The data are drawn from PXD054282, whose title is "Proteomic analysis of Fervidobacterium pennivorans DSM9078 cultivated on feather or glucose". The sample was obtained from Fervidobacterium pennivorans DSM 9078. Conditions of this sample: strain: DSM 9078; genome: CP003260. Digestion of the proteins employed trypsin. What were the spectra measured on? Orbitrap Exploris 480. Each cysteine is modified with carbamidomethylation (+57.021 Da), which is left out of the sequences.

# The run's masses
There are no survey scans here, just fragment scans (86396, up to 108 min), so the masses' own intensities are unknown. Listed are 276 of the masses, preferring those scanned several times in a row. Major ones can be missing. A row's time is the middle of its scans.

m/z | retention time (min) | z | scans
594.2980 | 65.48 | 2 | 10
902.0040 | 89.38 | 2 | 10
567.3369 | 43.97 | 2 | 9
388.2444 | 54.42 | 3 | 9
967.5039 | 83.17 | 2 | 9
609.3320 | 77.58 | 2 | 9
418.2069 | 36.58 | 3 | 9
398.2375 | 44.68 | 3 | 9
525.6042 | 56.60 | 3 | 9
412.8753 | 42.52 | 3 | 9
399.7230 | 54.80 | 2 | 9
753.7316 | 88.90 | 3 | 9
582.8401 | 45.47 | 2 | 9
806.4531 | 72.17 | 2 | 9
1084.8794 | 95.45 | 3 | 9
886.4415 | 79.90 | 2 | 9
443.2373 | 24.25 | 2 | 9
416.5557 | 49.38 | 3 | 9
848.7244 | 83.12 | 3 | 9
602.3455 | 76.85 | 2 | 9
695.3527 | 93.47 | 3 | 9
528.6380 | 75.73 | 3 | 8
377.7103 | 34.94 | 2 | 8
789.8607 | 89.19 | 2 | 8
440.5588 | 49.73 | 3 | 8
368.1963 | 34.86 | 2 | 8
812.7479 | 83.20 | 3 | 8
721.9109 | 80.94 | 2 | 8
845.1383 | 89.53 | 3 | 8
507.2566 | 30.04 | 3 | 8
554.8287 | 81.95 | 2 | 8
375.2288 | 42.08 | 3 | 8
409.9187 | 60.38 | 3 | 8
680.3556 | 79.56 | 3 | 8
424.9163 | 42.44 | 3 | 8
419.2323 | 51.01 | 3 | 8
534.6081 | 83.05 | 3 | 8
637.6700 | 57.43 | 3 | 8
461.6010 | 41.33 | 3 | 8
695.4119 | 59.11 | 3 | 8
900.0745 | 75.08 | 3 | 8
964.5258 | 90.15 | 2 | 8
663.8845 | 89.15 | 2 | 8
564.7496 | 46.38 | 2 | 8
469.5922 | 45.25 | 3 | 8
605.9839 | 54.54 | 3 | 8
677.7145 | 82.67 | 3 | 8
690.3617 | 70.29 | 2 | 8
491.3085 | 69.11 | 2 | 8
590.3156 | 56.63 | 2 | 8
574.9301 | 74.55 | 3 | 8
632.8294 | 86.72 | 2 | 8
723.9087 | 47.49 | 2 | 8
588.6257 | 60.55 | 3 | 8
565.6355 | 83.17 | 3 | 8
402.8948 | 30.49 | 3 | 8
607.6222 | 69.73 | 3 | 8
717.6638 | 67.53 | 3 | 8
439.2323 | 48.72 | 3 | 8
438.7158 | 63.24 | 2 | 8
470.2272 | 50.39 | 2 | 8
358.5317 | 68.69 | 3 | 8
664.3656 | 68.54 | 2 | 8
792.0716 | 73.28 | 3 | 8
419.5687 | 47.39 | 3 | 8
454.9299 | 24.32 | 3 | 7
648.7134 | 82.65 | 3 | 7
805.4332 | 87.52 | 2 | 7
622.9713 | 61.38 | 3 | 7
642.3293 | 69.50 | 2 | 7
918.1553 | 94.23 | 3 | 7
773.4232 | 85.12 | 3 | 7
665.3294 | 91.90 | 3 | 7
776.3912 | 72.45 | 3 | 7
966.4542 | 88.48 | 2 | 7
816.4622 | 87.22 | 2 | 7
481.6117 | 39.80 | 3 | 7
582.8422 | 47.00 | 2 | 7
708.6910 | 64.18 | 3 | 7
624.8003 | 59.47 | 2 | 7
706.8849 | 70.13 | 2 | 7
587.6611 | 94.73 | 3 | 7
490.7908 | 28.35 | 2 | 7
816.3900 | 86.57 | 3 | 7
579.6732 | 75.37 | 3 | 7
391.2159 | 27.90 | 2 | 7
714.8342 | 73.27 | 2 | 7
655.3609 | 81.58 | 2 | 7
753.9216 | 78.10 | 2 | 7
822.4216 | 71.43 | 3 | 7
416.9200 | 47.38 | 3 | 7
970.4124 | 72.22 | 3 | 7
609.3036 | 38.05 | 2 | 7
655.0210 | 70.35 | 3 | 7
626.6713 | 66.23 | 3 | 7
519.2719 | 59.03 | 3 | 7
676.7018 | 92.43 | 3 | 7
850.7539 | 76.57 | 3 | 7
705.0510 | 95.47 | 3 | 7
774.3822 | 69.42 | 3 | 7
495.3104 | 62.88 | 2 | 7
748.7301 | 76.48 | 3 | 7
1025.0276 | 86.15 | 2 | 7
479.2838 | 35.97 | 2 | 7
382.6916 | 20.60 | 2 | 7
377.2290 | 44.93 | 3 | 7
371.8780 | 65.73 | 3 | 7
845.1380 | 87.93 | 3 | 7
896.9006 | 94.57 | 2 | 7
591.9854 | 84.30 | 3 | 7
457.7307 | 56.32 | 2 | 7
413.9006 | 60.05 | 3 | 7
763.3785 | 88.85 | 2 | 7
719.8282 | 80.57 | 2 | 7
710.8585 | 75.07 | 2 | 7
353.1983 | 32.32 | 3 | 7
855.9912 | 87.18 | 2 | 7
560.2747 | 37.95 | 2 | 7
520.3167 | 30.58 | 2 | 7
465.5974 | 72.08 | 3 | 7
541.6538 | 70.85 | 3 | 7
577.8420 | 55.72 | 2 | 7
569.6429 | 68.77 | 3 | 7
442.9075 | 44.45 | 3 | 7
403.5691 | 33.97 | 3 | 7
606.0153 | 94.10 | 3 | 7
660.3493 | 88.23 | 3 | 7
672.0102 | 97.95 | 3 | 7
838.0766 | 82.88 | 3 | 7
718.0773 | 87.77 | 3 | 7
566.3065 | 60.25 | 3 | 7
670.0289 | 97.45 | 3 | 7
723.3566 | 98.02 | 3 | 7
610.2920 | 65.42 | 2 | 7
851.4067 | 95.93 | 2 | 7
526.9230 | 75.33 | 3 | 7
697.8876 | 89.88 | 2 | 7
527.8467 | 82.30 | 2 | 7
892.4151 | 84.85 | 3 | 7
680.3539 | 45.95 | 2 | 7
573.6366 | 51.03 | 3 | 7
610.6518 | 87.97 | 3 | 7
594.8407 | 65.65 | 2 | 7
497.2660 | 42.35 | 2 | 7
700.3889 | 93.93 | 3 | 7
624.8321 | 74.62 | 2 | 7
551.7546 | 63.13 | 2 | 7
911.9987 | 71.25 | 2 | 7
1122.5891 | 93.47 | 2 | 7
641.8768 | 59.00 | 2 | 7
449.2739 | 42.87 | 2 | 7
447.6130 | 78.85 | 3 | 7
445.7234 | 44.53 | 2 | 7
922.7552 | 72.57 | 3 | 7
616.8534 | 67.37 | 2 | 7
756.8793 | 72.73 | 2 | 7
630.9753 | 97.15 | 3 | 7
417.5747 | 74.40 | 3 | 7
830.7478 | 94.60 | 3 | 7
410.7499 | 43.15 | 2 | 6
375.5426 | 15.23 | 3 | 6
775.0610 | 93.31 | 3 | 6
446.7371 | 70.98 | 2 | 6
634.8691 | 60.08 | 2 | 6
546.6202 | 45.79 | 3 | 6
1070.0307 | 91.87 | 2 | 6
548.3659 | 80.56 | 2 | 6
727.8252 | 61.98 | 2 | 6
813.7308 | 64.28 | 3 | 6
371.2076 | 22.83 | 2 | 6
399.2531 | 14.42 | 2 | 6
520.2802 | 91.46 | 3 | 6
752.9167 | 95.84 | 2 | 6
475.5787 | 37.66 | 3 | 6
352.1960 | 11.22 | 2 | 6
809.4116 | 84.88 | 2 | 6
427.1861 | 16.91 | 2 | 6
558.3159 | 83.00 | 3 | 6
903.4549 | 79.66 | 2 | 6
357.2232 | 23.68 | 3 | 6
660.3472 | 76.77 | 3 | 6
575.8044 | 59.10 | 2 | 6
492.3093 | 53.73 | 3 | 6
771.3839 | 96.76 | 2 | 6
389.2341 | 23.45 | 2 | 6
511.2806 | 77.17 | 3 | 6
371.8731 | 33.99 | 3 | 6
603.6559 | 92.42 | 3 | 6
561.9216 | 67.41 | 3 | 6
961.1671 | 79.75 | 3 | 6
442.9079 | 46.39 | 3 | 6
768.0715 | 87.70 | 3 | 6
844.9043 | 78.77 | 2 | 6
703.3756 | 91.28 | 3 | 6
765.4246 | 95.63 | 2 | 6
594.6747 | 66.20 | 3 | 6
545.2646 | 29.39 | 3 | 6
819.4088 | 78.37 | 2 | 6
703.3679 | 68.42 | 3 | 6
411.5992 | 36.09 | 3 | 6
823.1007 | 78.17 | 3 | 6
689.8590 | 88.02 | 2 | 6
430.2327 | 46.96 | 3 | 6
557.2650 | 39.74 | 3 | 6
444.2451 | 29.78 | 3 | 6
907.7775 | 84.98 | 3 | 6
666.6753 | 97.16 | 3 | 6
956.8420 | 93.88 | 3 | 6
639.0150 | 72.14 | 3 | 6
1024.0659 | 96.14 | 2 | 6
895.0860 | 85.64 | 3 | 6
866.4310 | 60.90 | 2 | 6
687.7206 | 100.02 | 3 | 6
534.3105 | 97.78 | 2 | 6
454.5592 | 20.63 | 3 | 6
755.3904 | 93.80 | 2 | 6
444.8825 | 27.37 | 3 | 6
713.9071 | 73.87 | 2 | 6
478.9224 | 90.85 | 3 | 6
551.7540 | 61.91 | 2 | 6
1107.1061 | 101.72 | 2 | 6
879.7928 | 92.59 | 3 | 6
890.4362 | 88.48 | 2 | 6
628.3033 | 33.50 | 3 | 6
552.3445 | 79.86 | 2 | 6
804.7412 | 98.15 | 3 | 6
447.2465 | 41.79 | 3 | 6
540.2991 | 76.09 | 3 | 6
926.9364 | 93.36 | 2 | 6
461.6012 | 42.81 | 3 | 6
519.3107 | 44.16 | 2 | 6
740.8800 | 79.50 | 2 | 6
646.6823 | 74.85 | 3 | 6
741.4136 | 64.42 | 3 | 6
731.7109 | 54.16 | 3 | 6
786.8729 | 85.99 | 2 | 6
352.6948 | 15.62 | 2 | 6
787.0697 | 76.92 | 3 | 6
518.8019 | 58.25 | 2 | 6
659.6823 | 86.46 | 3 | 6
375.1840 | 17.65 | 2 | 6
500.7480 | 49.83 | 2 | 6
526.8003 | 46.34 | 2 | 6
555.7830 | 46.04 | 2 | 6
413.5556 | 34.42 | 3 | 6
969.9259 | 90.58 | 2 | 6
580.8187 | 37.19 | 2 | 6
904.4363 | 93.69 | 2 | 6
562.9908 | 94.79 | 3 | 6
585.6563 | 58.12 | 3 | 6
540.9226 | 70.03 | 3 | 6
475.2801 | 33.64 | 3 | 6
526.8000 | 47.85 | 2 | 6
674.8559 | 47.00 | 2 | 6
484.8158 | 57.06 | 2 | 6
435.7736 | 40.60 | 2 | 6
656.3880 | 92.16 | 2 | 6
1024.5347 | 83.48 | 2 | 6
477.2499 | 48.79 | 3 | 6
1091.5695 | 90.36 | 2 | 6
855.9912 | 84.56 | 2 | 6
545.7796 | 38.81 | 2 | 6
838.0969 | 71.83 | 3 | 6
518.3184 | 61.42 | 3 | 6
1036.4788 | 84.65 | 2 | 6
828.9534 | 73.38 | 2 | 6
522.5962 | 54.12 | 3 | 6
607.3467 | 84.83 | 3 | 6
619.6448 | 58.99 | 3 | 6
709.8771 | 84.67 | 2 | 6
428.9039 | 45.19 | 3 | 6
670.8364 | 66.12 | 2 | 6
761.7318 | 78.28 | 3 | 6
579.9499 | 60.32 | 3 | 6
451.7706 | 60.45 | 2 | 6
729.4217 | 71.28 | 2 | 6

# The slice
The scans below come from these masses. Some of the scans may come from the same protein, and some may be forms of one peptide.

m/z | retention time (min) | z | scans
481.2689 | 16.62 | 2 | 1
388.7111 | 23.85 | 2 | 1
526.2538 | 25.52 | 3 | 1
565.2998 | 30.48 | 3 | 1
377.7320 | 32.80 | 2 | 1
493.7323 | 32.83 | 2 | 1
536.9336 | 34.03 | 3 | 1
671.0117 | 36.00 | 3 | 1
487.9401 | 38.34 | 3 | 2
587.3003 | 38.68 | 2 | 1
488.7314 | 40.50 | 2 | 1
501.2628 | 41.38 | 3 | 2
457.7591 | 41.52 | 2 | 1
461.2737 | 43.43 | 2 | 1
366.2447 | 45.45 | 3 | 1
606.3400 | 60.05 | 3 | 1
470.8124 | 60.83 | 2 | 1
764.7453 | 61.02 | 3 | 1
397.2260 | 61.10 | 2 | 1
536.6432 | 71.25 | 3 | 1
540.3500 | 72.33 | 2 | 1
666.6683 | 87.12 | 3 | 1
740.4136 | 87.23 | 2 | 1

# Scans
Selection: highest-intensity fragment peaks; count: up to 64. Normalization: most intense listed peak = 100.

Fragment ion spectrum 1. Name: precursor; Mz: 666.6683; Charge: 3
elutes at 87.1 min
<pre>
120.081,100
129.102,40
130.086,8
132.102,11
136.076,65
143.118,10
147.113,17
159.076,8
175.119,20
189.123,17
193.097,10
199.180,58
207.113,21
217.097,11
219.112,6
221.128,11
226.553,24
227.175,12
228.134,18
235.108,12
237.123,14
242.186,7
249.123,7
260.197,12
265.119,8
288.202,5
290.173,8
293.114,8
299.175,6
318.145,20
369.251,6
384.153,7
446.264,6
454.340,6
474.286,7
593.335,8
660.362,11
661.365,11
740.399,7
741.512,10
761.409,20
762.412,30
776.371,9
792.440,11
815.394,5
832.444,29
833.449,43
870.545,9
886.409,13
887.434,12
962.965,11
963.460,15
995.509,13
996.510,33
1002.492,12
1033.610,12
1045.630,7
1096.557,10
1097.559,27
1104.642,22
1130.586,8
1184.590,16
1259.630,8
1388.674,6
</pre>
Peptide candidates:
#1 IIGYYEEKDFFFGELK (confidence 0.99)
Source protein: Uncharacterized protein (Ferpe_1454, H9UDD0)
Interpreted peaks: 120.081 [imm. F], 129.102 [y1-H2O], 130.086 [y1-NH3], 136.076 [imm. Y], 147.113 [y1], 199.180 [a2], 227.175 [b2], 242.186 [y2-H2O], 260.197 [y2], 384.153 [internal-GYY], 446.264 [y4], 593.335 [y5], 740.399 [y6], 776.371 [y12(2+)], 886.409 [y14(2+)], 996.510 [b8], 1002.492 [y8], 1130.586 [y9], 1259.630 [y10], 1388.674 [y11]
Apparently also in the isolation window: FSTYATWWIR, 2+, precursor 665.83. Ions: 175.119 [y1], 235.108 [b2], 288.202 [y2], 474.286 [y3], 660.362 [y4], 761.409 [y5], 832.444 [y6], 995.509 [y7], 1096.557 [y8]

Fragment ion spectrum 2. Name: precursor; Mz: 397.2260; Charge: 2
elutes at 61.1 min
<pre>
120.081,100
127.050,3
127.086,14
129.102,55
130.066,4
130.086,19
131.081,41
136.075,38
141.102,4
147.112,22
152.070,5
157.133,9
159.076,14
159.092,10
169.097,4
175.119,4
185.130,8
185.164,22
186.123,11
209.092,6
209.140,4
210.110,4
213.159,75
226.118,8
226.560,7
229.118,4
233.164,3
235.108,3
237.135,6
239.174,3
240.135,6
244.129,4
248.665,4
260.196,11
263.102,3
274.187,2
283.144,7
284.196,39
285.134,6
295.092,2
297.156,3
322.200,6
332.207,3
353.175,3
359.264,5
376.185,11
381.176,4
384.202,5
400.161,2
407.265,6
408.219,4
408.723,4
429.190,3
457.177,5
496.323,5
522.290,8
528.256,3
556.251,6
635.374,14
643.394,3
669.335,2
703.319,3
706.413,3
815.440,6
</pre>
Peptide candidates:
#1 SALDFIK (confidence 0.99)
Source protein: mannose-1-phosphate guanylyltransferase (Ferpe_0149, H9U9V9)
Interpreted peaks: 120.081 [imm. F], 129.102 [y1-H2O], 130.086 [y1-NH3], 131.081 [a2], 147.112 [y1], 159.076 [b2], 260.196 [y2], 376.185 [internal-LDF], 407.265 [y3], 522.290 [y4], 635.374 [y5], 706.413 [y6]

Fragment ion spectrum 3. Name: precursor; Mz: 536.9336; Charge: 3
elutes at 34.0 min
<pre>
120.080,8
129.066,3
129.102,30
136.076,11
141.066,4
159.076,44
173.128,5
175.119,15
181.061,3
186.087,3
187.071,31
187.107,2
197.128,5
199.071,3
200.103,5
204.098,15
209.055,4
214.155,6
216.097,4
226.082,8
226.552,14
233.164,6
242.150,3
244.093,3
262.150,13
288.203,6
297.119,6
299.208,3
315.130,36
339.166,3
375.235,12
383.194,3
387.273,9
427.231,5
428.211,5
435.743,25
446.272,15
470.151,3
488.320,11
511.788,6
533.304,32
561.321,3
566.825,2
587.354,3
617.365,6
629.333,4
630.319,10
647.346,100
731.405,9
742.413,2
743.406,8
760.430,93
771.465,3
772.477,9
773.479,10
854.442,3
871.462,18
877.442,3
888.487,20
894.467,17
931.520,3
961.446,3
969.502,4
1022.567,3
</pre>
Peptide candidates:
#1 ENEDVKYNETVLR (confidence 0.99)
Source protein: mannose-1-phosphate guanylyltransferase (Ferpe_0149, H9U9V9)
Interpreted peaks: 136.076 [imm. Y], 175.119 [y1], 216.097 [a2], 226.082 [b2-H2O], 244.093 [b2], 288.203 [y2], 387.273 [y3], 470.151 [b4-H2O], 488.320 [y4], 511.788 [y8(2+)], 561.321 [y9(2+)], 617.365 [y5], 731.405 [y6], 877.442 [y7-NH3], 894.467 [y7], 1022.567 [y8]

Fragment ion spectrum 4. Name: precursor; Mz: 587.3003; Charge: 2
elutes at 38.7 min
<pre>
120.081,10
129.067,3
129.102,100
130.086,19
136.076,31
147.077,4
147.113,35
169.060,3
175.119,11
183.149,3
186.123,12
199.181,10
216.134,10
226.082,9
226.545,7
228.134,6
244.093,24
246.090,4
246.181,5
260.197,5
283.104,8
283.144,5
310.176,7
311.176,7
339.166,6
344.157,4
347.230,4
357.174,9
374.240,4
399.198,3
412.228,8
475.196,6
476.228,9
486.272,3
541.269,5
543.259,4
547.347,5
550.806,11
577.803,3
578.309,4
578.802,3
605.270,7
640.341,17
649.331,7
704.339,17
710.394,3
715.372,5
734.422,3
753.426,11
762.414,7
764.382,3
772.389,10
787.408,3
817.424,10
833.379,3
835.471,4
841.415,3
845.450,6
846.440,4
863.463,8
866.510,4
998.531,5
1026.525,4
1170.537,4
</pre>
Peptide candidates:
#1 ENIIVEPM(+15.99)GR (confidence 0.99)
Source protein: mannose-1-phosphate guanylyltransferase (Ferpe_0149, H9U9V9)
Interpreted peaks: 175.119 [y1], 226.082 [b2-H2O], 244.093 [b2], 339.166 [b3-H2O], 344.157 [y6-NH3(2+)], 357.174 [b3], 412.228 [y4-CH4SO], 476.228 [y4], 541.269 [y5-CH4SO], 605.270 [y5], 640.341 [y6-CH4SO], 704.339 [y6], 753.426 [y7-CH4SO], 817.424 [y7], 866.510 [y8-CH4SO]

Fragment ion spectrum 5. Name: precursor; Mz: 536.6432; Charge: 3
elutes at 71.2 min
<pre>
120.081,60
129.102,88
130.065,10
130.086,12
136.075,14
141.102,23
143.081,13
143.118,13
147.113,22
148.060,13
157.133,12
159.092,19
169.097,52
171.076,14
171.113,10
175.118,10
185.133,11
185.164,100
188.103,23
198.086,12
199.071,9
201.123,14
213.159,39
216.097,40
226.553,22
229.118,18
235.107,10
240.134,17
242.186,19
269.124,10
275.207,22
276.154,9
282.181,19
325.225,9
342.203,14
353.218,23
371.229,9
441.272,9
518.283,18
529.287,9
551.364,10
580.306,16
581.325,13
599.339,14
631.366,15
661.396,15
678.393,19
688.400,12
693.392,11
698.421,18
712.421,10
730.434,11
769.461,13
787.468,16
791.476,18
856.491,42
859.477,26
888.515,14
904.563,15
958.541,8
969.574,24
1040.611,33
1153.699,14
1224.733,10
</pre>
Peptide candidates:
#1 NTAPAIALSAFYIKK (confidence 0.99)
Source protein: mannose-1-phosphate guanylyltransferase (Ferpe_0149, H9U9V9)
Interpreted peaks: 120.081 [imm. F], 129.102 [y1-H2O], 130.086 [y1-NH3], 136.075 [imm. Y], 147.113 [y1], 188.103 [a2], 198.086 [b2-H2O], 199.071 [b2-NH3], 216.097 [b2], 240.134 [internal-APA], 269.124 [b3-H2O], 275.207 [y2], 282.181 [internal-PAI], 353.218 [internal-APAI], 661.396 [y12(2+)], 688.400 [y13-NH3(2+)], 698.421 [y5], 769.461 [y6], 856.491 [y7], 969.574 [y8], 1040.611 [y9], 1153.699 [y10], 1224.733 [y11]

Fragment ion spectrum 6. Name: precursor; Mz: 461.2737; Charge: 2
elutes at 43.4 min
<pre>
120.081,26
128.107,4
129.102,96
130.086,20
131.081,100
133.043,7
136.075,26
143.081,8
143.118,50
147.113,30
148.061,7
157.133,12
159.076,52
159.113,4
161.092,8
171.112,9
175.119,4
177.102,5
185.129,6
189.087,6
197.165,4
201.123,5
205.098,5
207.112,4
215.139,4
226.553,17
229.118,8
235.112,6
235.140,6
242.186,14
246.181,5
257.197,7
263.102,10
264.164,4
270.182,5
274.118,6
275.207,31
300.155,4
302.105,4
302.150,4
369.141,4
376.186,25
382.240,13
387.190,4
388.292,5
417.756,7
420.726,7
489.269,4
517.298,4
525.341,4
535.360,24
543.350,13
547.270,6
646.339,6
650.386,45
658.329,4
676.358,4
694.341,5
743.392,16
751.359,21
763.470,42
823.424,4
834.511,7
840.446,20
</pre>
Against scan 2, this peptide measures about 128.10 Da heavier. The peaks in common include that scan's b2 and y1. Shifted by that mass: scan 2's y2 to 388.292 (y3 here), y3 to 535.360 (y4 here), y4 to 650.386 (y5 here), y5 to 763.470 (y6 here), y6 to 834.511 (y7 here).
Peptide candidates:
#1 SALDFIKK (confidence 0.99)
Source protein: mannose-1-phosphate guanylyltransferase (Ferpe_0149, H9U9V9)
Interpreted peaks: 120.081 [imm. F], 129.102 [y1-H2O], 130.086 [y1-NH3], 131.081 [a2], 147.113 [y1], 157.133 [internal-AL-CO], 159.076 [b2], 185.129 [internal-AL], 201.123 [internal-LD-CO], 229.118 [internal-LD], 242.186 [internal-IK], 257.197 [y2-H2O], 263.102 [internal-DF], 275.207 [y2], 300.155 [internal-ALD], 376.186 [internal-LDF], 382.240 [y6(2+)], 387.190 [b4], 388.292 [y3], 417.756 [y7(2+)], 489.269 [internal-LDFI], 535.360 [y4], 650.386 [y5], 763.470 [y6], 834.511 [y7]
Apparently also in the isolation window: STLKLPPEEQLK, 3+, precursor 461.60. Ions: 189.087 [b2], 517.298 [y4], 543.350 [b5], 646.339 [y5], 743.392 [y6], 840.446 [y7]

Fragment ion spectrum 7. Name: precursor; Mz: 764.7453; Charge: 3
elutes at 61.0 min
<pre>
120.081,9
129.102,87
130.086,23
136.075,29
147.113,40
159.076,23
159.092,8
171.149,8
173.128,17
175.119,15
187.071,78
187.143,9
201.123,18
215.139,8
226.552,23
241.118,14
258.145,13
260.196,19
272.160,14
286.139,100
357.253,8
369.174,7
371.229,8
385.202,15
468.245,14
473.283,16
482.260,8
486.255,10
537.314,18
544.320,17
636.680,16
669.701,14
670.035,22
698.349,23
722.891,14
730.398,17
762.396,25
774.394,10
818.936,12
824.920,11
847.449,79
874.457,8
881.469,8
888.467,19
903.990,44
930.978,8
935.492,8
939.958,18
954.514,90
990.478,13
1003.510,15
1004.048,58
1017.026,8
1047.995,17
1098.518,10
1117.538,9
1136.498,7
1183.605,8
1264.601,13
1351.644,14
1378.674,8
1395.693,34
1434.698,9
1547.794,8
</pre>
Peptide candidates:
#1 DAVVTLGIKPDRPETGYGYIK (confidence 0.99)
Source protein: mannose-1-phosphate guanylyltransferase (Ferpe_0149, H9U9V9)
Interpreted peaks: 129.102 [y1-H2O], 130.086 [y1-NH3], 136.075 [imm. Y], 147.113 [y1], 159.076 [a2], 173.128 [internal-VT-CO], 187.071 [b2], 187.143 [internal-TL-CO], 201.123 [internal-VT], 215.139 [internal-TL], 258.145 [a3], 260.196 [y2], 272.160 [internal-TLG], 286.139 [b3], 371.229 [internal-AVVT], 468.245 [b5-H2O], 486.255 [b5], 669.701 [y18(3+)], 670.035 [y18(3+) 13C], 698.349 [y12(2+)], 762.396 [y13(2+)], 818.936 [y14(2+)], 847.449 [y15(2+)], 903.990 [y16(2+)], 935.492 [b18(2+)], 954.514 [y17(2+)], 1004.048 [y18(2+)], 1017.026 [b19(2+)], 1183.605 [y10], 1378.674 [y12-NH3], 1395.693 [y12]

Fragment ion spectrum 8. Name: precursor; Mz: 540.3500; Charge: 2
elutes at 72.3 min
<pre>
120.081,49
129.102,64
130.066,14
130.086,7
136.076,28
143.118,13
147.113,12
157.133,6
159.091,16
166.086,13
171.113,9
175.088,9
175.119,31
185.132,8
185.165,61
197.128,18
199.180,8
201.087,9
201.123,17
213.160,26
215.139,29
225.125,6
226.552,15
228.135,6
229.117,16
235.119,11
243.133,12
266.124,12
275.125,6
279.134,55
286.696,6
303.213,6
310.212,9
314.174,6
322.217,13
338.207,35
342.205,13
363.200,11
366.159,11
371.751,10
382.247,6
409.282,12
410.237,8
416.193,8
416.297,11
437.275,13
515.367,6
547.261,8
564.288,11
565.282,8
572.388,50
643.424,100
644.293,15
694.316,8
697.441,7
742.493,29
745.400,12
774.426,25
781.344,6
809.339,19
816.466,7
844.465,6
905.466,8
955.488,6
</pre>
Peptide candidates:
#1 (-17.03)-QLLVAGVIKR (confidence 0.99)
Source protein: SMC-Scp complex subunit ScpB (ENT78_05290, A0A7V4NEV6)
Interpreted peaks: 175.119 [y1], 197.128 [a2], 225.125 [b2], 228.135 [internal-VAG], 286.696 [y5(2+)], 303.213 [y2], 310.212 [a3], 322.217 [y6(2+)], 338.207 [b3], 371.751 [y7(2+)], 409.282 [a4], 416.297 [y3], 437.275 [b4], 515.367 [y4], 572.388 [y5], 643.424 [y6], 742.493 [y7]

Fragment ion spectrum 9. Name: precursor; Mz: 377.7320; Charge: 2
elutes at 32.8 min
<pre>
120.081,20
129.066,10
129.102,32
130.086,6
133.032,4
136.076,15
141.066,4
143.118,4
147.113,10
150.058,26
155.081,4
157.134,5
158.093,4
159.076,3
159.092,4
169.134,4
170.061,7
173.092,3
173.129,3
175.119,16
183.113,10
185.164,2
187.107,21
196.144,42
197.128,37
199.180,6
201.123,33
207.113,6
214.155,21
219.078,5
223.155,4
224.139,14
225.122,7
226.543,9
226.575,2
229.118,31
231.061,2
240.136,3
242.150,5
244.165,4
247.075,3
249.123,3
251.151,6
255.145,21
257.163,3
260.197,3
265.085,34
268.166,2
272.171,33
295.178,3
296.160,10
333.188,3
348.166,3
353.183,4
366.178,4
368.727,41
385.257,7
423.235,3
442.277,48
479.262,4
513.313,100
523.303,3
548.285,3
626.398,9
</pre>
Peptide candidates:
#1 QLAGLPR (confidence 0.99)
Source protein: mannose-1-phosphate guanylyltransferase (Ferpe_0149, H9U9V9)
Interpreted peaks: 129.066 [internal-AG], 158.093 [y1-NH3], 175.119 [y1], 214.155 [a2], 224.139 [b2-H2O], 225.122 [b2-NH3], 242.150 [b2], 255.145 [y2-NH3], 257.163 [y5(2+)], 268.166 [internal-GLP], 272.171 [y2], 295.178 [b3-H2O], 296.160 [b3-NH3], 353.183 [b4-NH3], 368.727 [precursor-H2O(2+)], 385.257 [y3], 442.277 [y4], 513.313 [y5], 626.398 [y6]

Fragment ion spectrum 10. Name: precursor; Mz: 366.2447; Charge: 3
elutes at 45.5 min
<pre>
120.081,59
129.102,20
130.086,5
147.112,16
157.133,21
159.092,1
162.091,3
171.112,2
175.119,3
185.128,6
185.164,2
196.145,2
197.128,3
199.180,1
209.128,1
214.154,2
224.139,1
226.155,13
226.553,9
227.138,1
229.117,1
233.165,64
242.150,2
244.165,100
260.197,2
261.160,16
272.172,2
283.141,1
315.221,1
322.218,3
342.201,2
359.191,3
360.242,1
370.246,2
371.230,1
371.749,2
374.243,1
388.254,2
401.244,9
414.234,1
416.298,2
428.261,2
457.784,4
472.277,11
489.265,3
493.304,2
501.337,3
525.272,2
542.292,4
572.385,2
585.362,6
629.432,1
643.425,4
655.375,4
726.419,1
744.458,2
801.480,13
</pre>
Relative to scan 8, the neutral mass is about 17.03 Da heavier. Shared peaks include scan 8's y1, y3, y5, y6, y6(2+) and y7(2+). Moved by the same mass: scan 8's b2 to 242.150.
Peptide candidates:
#1 QLLVAGVIKR (confidence 0.90)
Source protein: SMC-Scp complex subunit ScpB (ENT78_05290, A0A7V4NEV6)
Interpreted peaks: 175.119 [y1], 214.154 [a2], 224.139 [b2-H2O], 242.150 [b2], 322.218 [y6(2+)], 360.242 [precursor-H2O(3+)], 371.749 [y7(2+)], 416.298 [y3], 572.385 [y5], 643.425 [y6]
Apparently also in the isolation window: LAIGDKIQIK, 3+, precursor 366.90. Ions: 147.112 [y1], 185.128 [b2], 260.197 [y2], 388.254 [y3], 501.337 [y4], 629.432 [y5], 744.458 [y6], 801.480 [y7]

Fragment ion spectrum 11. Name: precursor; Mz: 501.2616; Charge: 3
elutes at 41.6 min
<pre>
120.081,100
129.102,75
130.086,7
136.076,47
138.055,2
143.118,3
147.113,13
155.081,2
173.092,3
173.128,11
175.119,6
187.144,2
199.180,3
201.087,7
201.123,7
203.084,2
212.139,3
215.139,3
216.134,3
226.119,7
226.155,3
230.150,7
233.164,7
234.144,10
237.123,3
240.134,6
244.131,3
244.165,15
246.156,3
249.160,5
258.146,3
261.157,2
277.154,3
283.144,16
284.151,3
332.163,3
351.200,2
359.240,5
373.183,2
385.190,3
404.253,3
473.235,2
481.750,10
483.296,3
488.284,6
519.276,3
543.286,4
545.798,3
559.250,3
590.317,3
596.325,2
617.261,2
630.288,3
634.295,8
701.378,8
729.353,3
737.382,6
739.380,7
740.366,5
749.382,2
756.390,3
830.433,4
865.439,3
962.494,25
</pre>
Peptide candidates:
#1 FYTKPQFADAVSK (confidence 0.99)
Source protein: SMC-Scp complex subunit ScpB (ENT78_05290, A0A7V4NEV6)
Interpreted peaks: 120.081 [imm. F], 129.102 [y1-H2O], 130.086 [y1-NH3], 136.076 [imm. Y], 147.113 [y1], 212.139 [internal-TK-H2O], 216.134 [y2-H2O], 226.119 [internal-PQ], 226.155 [internal-KP], 230.150 [internal-TK], 234.144 [y2], 240.134 [internal-AVS-H2O], 258.146 [internal-AVS], 283.144 [a2], 404.253 [y4], 473.235 [y9-NH3(2+)], 481.750 [y9(2+)], 519.276 [y5], 545.798 [y10(2+)], 559.250 [internal-PQFAD], 590.317 [y6], 596.325 [y11(2+)], 630.288 [internal-PQFADA], 737.382 [y7], 865.439 [y8], 962.494 [y9]

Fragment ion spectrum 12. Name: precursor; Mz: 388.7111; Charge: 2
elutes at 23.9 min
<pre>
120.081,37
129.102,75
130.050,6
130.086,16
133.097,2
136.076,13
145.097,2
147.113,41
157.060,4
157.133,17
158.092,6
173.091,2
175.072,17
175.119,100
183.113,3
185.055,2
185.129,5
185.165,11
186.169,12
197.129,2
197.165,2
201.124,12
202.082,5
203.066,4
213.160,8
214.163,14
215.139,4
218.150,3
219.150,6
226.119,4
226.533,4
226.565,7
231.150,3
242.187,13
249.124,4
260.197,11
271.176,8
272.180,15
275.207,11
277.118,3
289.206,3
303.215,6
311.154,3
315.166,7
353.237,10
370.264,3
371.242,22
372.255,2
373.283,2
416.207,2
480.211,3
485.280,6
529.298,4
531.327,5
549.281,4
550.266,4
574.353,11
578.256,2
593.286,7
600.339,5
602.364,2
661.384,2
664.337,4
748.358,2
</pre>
Peptide candidates:
#1 DSSNLIK (confidence 0.75)
#2 anything else (confidence 0.25)
Source protein: SMC-Scp complex subunit ScpB (ENT78_05290, A0A7V4NEV6), if the peptide is right
Interpreted peaks: 129.102 [y1-H2O], 130.086 [y1-NH3], 147.113 [y1], 175.072 [a2], 185.055 [b2-H2O], 203.066 [b2], 242.187 [y2-H2O], 260.197 [y2], 373.283 [y3], 574.353 [y5], 661.384 [y6]

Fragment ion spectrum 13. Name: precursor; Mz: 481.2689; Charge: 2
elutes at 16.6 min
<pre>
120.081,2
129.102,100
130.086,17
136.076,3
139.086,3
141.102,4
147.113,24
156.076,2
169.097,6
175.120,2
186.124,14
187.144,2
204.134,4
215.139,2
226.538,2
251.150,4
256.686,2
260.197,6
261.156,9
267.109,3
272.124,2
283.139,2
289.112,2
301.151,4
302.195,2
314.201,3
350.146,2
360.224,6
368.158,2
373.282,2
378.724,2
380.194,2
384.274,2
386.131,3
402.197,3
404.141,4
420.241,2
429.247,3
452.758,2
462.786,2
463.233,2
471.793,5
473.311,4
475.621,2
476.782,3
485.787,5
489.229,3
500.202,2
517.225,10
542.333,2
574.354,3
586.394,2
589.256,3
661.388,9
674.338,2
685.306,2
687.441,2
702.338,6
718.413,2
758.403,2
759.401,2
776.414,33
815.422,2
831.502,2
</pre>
Peptide candidates:
#1 GKDSSNLIK (confidence 0.99)
Source protein: SMC-Scp complex subunit ScpB (ENT78_05290, A0A7V4NEV6)
Interpreted peaks: 129.102 [y1-H2O], 130.086 [y1-NH3], 147.113 [y1], 169.097 [b2-NH3], 186.124 [b2], 260.197 [y2], 283.139 [b3-H2O], 289.112 [internal-SSN], 301.151 [b3], 373.282 [y3], 380.194 [y7-NH3(2+)], 402.197 [internal-SSNL], 404.141 [internal-DSSN], 452.758 [y8(2+)], 574.354 [y5], 589.256 [b6], 661.388 [y6], 702.338 [b7], 758.403 [y7-H2O], 776.414 [y7], 815.422 [b8]

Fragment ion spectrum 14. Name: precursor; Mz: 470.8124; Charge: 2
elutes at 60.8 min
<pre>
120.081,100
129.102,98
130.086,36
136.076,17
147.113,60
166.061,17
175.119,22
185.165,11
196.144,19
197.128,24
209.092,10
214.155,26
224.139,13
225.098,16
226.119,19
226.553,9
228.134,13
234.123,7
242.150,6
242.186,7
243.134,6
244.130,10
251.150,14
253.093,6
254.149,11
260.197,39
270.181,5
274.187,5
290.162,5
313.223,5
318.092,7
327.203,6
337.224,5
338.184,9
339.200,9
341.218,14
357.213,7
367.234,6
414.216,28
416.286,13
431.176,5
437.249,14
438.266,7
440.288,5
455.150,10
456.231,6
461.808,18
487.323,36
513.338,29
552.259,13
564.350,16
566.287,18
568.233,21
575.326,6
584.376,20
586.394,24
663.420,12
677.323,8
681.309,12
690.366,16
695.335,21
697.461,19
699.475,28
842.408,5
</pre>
Against scan 10, the neutral mass is about 156.10 Da lighter. The peaks in common include scan 10's b2. Shifted by that mass: that scan's y3 to 260.197 (y2 here), y5 to 416.286 (y4 here), y6 to 487.323 (y5 here).
Peptide candidates:
#1 QLLVAGVIK (confidence 0.99)
Source protein: SMC-Scp complex subunit ScpB (ENT78_05290, A0A7V4NEV6)
Interpreted peaks: 129.102 [y1-H2O], 130.086 [y1-NH3], 147.113 [y1], 214.155 [a2], 224.139 [b2-H2O], 228.134 [internal-VAG], 242.150 [b2], 242.186 [y2-H2O], 260.197 [y2], 270.181 [internal-GVI], 327.203 [internal-VAGV], 337.224 [b3-H2O], 341.218 [internal-LVAG], 416.286 [y4], 461.808 [precursor-H2O(2+)], 487.323 [y5], 564.350 [b6-H2O], 586.394 [y6], 663.420 [b7-H2O], 699.475 [y7]

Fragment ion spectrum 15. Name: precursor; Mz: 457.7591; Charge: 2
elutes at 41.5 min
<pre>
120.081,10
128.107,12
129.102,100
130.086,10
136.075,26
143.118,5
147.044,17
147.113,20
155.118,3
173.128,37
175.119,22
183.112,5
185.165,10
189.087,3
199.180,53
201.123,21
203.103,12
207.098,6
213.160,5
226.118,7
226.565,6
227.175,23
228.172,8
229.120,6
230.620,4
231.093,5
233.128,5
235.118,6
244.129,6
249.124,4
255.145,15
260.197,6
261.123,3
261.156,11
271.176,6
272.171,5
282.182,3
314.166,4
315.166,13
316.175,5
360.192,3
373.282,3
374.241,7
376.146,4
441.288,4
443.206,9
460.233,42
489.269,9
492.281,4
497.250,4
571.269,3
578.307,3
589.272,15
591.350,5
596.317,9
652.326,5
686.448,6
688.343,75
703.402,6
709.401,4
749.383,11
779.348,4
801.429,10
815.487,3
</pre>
Peptide candidates:
#1 IIVEPMGR (confidence 0.99)
Source protein: mannose-1-phosphate guanylyltransferase (Ferpe_0149, H9U9V9)
Interpreted peaks: 175.119 [y1], 199.180 [a2], 227.175 [b2], 230.620 [y4(2+)], 443.206 [y4-NH3], 460.233 [y4], 571.269 [y5-H2O], 589.272 [y5], 688.343 [y6], 801.429 [y7]

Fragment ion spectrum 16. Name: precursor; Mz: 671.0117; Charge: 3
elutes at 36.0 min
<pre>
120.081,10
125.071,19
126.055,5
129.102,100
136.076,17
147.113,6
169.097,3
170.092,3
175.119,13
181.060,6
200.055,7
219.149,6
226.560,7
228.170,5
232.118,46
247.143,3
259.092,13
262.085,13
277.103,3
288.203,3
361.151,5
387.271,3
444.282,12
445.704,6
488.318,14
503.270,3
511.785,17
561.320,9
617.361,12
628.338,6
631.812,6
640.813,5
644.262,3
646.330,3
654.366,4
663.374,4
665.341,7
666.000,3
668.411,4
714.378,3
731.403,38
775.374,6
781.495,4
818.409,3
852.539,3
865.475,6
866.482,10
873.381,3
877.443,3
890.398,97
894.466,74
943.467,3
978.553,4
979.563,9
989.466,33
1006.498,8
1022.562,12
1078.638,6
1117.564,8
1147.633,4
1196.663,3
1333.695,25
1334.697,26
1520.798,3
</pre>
Compared with scan 3, the neutral mass is about 402.23 Da heavier. Recurring here: scan 3's y3, y4, y5, y6, y7, y8, y8(2+) and y9(2+). Moved by the same mass: scan 3's b2 to 646.330 (b5 here).
Peptide candidates:
#1 FVRENEDVKYNETVLR (confidence 0.99)
Source protein: mannose-1-phosphate guanylyltransferase (Ferpe_0149, H9U9V9)
Interpreted peaks: 120.081 [imm. F], 136.076 [imm. Y], 175.119 [y1], 219.149 [a2], 228.170 [internal-VK], 247.143 [b2], 288.203 [y2], 387.271 [y3], 445.704 [b7(2+)], 488.318 [y4], 503.270 [y8-NH3(2+)], 511.785 [y8(2+)], 561.320 [y9(2+)], 617.361 [y5], 631.812 [b10-H2O(2+)], 640.813 [b10(2+)], 646.330 [b5], 665.341 [precursor-NH3(3+)], 714.378 [y6-NH3], 731.403 [y6], 775.374 [b6], 877.443 [y7-NH3], 890.398 [b7], 894.466 [y7], 989.466 [b8], 1022.562 [y8], 1117.564 [b9]

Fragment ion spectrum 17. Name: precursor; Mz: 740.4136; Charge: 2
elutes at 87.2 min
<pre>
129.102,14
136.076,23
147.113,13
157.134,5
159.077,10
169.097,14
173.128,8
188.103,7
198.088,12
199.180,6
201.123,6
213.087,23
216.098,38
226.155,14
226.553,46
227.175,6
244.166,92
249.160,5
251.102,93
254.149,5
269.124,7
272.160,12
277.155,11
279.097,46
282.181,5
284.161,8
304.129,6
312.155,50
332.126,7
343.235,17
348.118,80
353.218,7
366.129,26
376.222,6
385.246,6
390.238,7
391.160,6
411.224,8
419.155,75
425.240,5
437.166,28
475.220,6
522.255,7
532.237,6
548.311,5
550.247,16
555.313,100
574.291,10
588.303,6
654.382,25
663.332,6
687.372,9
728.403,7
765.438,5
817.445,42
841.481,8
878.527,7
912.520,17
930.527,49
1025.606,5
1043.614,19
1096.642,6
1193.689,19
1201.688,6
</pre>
Compared with scan 5, this peptide measures about 128.10 Da lighter. The peaks in common include that scan's b2 and y1. Moved by the same mass: scan 5's y7 to 728.403 (y6 here), y8 to 841.481 (y7 here), y9 to 912.520 (y8 here), y10 to 1025.606 (y9 here), y11 to 1096.642 (y10 here).
Peptide candidates:
#1 NTAPAIALSAFYIK (confidence 0.90)
Source protein: mannose-1-phosphate guanylyltransferase (Ferpe_0149, H9U9V9)
Interpreted peaks: 129.102 [y1-H2O], 136.076 [imm. Y], 147.113 [y1], 188.103 [a2], 198.088 [b2-H2O], 216.098 [b2], 269.124 [b3-H2O], 728.403 [y6], 841.481 [y7], 912.520 [y8], 1025.606 [y9], 1096.642 [y10], 1193.689 [y11]
Apparently also in the isolation window: DYSAILYVPDVPK, 2+, precursor 740.39. Ions: 244.166 [y2], 279.097 [b2], 343.235 [y3], 366.129 [b3], 437.166 [b4], 550.247 [b5], 555.313 [y5], 654.382 [y6], 663.332 [b6], 817.445 [y7], 930.527 [y8], 1043.614 [y9], 1201.688 [y11]

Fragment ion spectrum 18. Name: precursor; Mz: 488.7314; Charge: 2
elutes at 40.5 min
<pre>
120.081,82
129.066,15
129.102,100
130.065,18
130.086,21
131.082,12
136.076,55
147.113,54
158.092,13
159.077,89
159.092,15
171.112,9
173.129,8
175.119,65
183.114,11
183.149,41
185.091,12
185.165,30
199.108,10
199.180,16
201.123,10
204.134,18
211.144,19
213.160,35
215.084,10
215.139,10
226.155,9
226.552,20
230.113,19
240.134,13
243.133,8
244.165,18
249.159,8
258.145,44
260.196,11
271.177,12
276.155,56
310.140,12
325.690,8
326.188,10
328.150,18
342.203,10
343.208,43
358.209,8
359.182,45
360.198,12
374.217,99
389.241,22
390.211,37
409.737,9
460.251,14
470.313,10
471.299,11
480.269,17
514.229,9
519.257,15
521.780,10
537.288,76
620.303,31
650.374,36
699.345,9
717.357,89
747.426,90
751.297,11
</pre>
Peptide candidates:
#1 GAMPTEWGK (confidence 0.99)
Source protein: Uncharacterized protein (Ferpe_1454, H9UDD0)
Interpreted peaks: 129.066 [b2], 129.102 [y1-H2O], 130.086 [y1-NH3], 147.113 [y1], 159.092 [imm. W], 204.134 [y2], 359.182 [y6(2+)], 390.211 [y3], 519.257 [y4], 620.303 [y5], 699.345 [y6-H2O], 717.357 [y6]

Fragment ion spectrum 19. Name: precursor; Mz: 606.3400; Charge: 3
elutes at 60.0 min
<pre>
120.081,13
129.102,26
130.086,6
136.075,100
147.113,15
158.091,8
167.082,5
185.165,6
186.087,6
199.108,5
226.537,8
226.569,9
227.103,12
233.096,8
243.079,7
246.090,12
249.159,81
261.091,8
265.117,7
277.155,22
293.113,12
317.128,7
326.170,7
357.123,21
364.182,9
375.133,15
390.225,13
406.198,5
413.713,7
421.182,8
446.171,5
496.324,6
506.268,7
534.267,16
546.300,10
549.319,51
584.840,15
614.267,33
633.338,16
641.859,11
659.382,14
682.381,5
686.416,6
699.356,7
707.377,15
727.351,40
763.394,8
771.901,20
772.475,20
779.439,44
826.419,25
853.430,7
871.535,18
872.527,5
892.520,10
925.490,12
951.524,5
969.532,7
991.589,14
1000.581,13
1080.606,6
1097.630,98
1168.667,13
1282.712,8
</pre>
Peptide candidates:
#1 HFGSANLVVLPADHLVK (confidence 0.99)
Source protein: mannose-1-phosphate guanylyltransferase (Ferpe_0149, H9U9V9)
Interpreted peaks: 120.081 [imm. F], 129.102 [y1-H2O], 130.086 [y1-NH3], 147.113 [y1], 364.182 [b7(2+)], 390.225 [y7(2+)], 413.713 [b8(2+)], 421.182 [internal-PADH], 496.324 [y4], 534.267 [internal-PADHL], 614.267 [b6], 633.338 [internal-PADHLV], 682.381 [y6], 699.356 [a7], 727.351 [b7], 779.439 [y7], 826.419 [b8], 892.520 [y8], 925.490 [b9], 991.589 [y9]
Apparently also in the isolation window: LYEMNAPEVIIRNEK, 3+, precursor 606.99. Ions: 277.155 [b2], 406.198 [b3], 546.300 [y4], 659.382 [y5], 871.535 [y7], 1000.581 [y8], 1097.630 [y9], 1168.667 [y10], 1282.712 [y11]

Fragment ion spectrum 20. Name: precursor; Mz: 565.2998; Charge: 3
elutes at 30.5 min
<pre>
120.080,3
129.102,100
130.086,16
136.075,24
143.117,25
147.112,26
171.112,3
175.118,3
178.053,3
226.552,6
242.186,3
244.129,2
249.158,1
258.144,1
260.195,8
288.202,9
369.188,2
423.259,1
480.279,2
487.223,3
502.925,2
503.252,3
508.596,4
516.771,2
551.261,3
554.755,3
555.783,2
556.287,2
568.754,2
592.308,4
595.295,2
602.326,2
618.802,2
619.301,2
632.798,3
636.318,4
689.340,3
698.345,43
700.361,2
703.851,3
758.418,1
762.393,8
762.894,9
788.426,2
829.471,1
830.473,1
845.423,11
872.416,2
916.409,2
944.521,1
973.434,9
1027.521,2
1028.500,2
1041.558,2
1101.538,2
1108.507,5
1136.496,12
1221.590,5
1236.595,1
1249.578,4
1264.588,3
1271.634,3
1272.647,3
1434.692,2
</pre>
Relative to scan 7, the neutral mass is about 598.34 Da lighter. Recurring here: scan 7's y1, y2, y12(2+) and y13(2+). Moved by the same mass, divided by the ion's charge: that scan's b18(2+) to 636.318 (b12(2+) here).
Peptide candidates:
#1 GIKPDRPETGYGYIK (confidence 0.99)
Source protein: mannose-1-phosphate guanylyltransferase (Ferpe_0149, H9U9V9)
Interpreted peaks: 129.102 [y1-H2O], 130.086 [y1-NH3], 136.075 [imm. Y], 143.117 [a2], 147.112 [y1], 171.112 [b2], 242.186 [y2-H2O], 260.195 [y2], 369.188 [internal-PDR], 423.259 [y3], 480.279 [y4], 508.596 [y13(3+)], 592.308 [y10(2+)], 636.318 [b12(2+)], 689.340 [y12-H2O(2+)], 698.345 [y12(2+)], 700.361 [y6], 762.393 [y13(2+)], 762.894 [y13(2+) 13C], 1271.634 [b12], 1272.647 [b12 13C], 1434.692 [b13]

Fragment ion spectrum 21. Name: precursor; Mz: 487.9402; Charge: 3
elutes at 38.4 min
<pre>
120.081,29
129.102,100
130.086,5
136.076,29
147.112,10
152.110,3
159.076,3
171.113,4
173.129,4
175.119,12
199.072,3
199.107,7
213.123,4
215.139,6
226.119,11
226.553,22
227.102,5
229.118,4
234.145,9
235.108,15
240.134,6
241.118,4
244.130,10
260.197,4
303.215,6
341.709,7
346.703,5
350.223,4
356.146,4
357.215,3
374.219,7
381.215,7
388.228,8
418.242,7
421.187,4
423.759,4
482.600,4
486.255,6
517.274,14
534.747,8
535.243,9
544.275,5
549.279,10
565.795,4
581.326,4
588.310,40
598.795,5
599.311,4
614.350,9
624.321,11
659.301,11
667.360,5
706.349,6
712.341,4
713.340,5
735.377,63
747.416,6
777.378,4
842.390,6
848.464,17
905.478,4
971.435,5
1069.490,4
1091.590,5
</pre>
Peptide candidates:
#1 KLENEAFEVVRK (confidence 0.90)
Source protein: SMC-Scp complex subunit ScpB (ENT78_05290, A0A7V4NEV6)
Interpreted peaks: 120.081 [imm. F], 129.102 [y1-H2O], 130.086 [y1-NH3], 147.112 [y1], 152.110 [y2(2+)], 303.215 [y2], 667.360 [y11(2+)], 1091.590 [y9]

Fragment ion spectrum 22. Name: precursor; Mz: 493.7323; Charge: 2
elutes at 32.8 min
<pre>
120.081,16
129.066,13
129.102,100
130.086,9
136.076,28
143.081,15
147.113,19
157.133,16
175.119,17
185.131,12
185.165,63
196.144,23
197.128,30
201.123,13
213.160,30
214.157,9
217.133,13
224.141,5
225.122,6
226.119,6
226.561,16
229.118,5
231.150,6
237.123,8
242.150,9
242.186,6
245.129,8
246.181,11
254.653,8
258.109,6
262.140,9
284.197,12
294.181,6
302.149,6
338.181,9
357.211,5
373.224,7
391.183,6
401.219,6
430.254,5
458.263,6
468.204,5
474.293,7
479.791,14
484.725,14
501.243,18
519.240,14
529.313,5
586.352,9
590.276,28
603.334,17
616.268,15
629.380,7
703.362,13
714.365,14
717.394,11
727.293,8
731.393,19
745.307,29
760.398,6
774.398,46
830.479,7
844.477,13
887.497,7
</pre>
Peptide candidates:
#1 QIEDYYR (confidence 0.99)
Source protein: SMC-Scp complex subunit ScpB (ENT78_05290, A0A7V4NEV6)
Interpreted peaks: 136.076 [imm. Y], 175.119 [y1], 214.157 [a2], 224.141 [b2-H2O], 225.122 [b2-NH3], 242.150 [b2], 338.181 [y2], 468.204 [b4-H2O], 484.725 [precursor-H2O(2+)], 501.243 [y3], 616.268 [y4], 727.293 [y5-H2O], 745.307 [y5]
Apparently also in the isolation window: VIAIAGAEDK, 2+, precursor 493.78. Ions: 147.113 [y1], 213.160 [b2], 262.140 [y2], 284.197 [b3], 391.183 [y3], 519.240 [y5], 590.276 [y6], 703.362 [y7], 774.398 [y8]

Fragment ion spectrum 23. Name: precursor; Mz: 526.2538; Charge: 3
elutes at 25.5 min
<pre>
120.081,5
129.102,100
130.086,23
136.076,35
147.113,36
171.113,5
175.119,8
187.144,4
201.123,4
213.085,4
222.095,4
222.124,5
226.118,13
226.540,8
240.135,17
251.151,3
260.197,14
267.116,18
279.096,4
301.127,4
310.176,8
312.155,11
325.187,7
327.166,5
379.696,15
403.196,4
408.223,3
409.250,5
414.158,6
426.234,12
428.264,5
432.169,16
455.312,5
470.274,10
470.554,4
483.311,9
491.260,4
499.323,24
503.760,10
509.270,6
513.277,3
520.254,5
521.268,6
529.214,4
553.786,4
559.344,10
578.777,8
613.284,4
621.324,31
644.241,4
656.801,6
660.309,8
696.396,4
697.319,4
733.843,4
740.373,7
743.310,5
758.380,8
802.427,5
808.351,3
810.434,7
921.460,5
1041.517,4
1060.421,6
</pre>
Peptide candidates:
#1 EKYDSEEHGIELK (confidence 0.99)
Source protein: SMC-Scp complex subunit ScpB (ENT78_05290, A0A7V4NEV6)
Interpreted peaks: 129.102 [y1-H2O], 130.086 [y1-NH3], 136.076 [imm. Y], 147.113 [y1], 240.135 [b2-H2O], 260.197 [y2], 403.196 [b3-H2O], 432.169 [b7-H2O(2+)], 520.254 [precursor-H2O(3+)], 521.268 [y9(2+)], 529.214 [b9-H2O(2+)], 559.344 [y5], 578.777 [y10(2+)], 660.309 [y11(2+)], 696.396 [y6], 1041.517 [y9]

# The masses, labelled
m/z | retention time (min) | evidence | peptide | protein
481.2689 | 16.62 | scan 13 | GKDSSNLIK | SMC-Scp complex subunit ScpB (A0A7V4NEV6)
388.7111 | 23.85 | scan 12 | DSSNLIK (uncertain) | SMC-Scp complex subunit ScpB (A0A7V4NEV6), if the peptide is right
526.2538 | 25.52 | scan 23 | EKYDSEEHGIELK | SMC-Scp complex subunit ScpB (A0A7V4NEV6)
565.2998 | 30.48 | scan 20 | GIKPDRPETGYGYIK | mannose-1-phosphate guanylyltransferase (H9U9V9)
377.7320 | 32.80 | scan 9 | QLAGLPR | mannose-1-phosphate guanylyltransferase (H9U9V9)
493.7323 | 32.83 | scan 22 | QIEDYYR | SMC-Scp complex subunit ScpB (A0A7V4NEV6)
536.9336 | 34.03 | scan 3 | ENEDVKYNETVLR | mannose-1-phosphate guanylyltransferase (H9U9V9)
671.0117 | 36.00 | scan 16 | FVRENEDVKYNETVLR | mannose-1-phosphate guanylyltransferase (H9U9V9)
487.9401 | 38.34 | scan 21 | KLENEAFEVVRK | SMC-Scp complex subunit ScpB (A0A7V4NEV6)
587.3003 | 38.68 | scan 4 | ENIIVEPM(+15.99)GR | mannose-1-phosphate guanylyltransferase (H9U9V9)
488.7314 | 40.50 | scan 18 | GAMPTEWGK | Uncharacterized protein (H9UDD0)
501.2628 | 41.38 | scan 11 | FYTKPQFADAVSK | SMC-Scp complex subunit ScpB (A0A7V4NEV6)
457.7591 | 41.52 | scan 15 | IIVEPMGR | mannose-1-phosphate guanylyltransferase (H9U9V9)
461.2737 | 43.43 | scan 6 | SALDFIKK | mannose-1-phosphate guanylyltransferase (H9U9V9)
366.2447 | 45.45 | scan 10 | QLLVAGVIKR | SMC-Scp complex subunit ScpB (A0A7V4NEV6)
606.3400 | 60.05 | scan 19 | HFGSANLVVLPADHLVK | mannose-1-phosphate guanylyltransferase (H9U9V9)
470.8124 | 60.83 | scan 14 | QLLVAGVIK | SMC-Scp complex subunit ScpB (A0A7V4NEV6)
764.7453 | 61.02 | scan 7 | DAVVTLGIKPDRPETGYGYIK | mannose-1-phosphate guanylyltransferase (H9U9V9)
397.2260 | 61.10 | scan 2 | SALDFIK | mannose-1-phosphate guanylyltransferase (H9U9V9)
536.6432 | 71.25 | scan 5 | NTAPAIALSAFYIKK | mannose-1-phosphate guanylyltransferase (H9U9V9)
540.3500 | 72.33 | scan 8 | (-17.03)-QLLVAGVIKR | SMC-Scp complex subunit ScpB (A0A7V4NEV6)
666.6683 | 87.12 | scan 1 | IIGYYEEKDFFFGELK | Uncharacterized protein (H9UDD0)
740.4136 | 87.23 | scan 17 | NTAPAIALSAFYIK | mannose-1-phosphate guanylyltransferase (H9U9V9)

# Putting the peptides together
- Scans 1 and 18: 2 peptides of Uncharacterized protein (Ferpe_1454, H9UDD0). These scans cover residues 284-292 and 349-364 of its 400 residues.
- Scans 2, 3, 4, 5, 6, 7, 9, 15, 16, 17, 19 and 20: 12 peptides of mannose-1-phosphate guanylyltransferase (Ferpe_0149, H9U9V9). These scans cover residues 72-120, 131-138 and 141-177 of its 354 residues.
- Scans 8, 10, 11, 13, 14, 21, 22 and 23: 7 peptides of SMC-Scp complex subunit ScpB (ENT78_05290, A0A7V4NEV6). These scans cover residues 62-94, 131-149 and 223-234 of its 243 residues. Scan 12 may belong here too.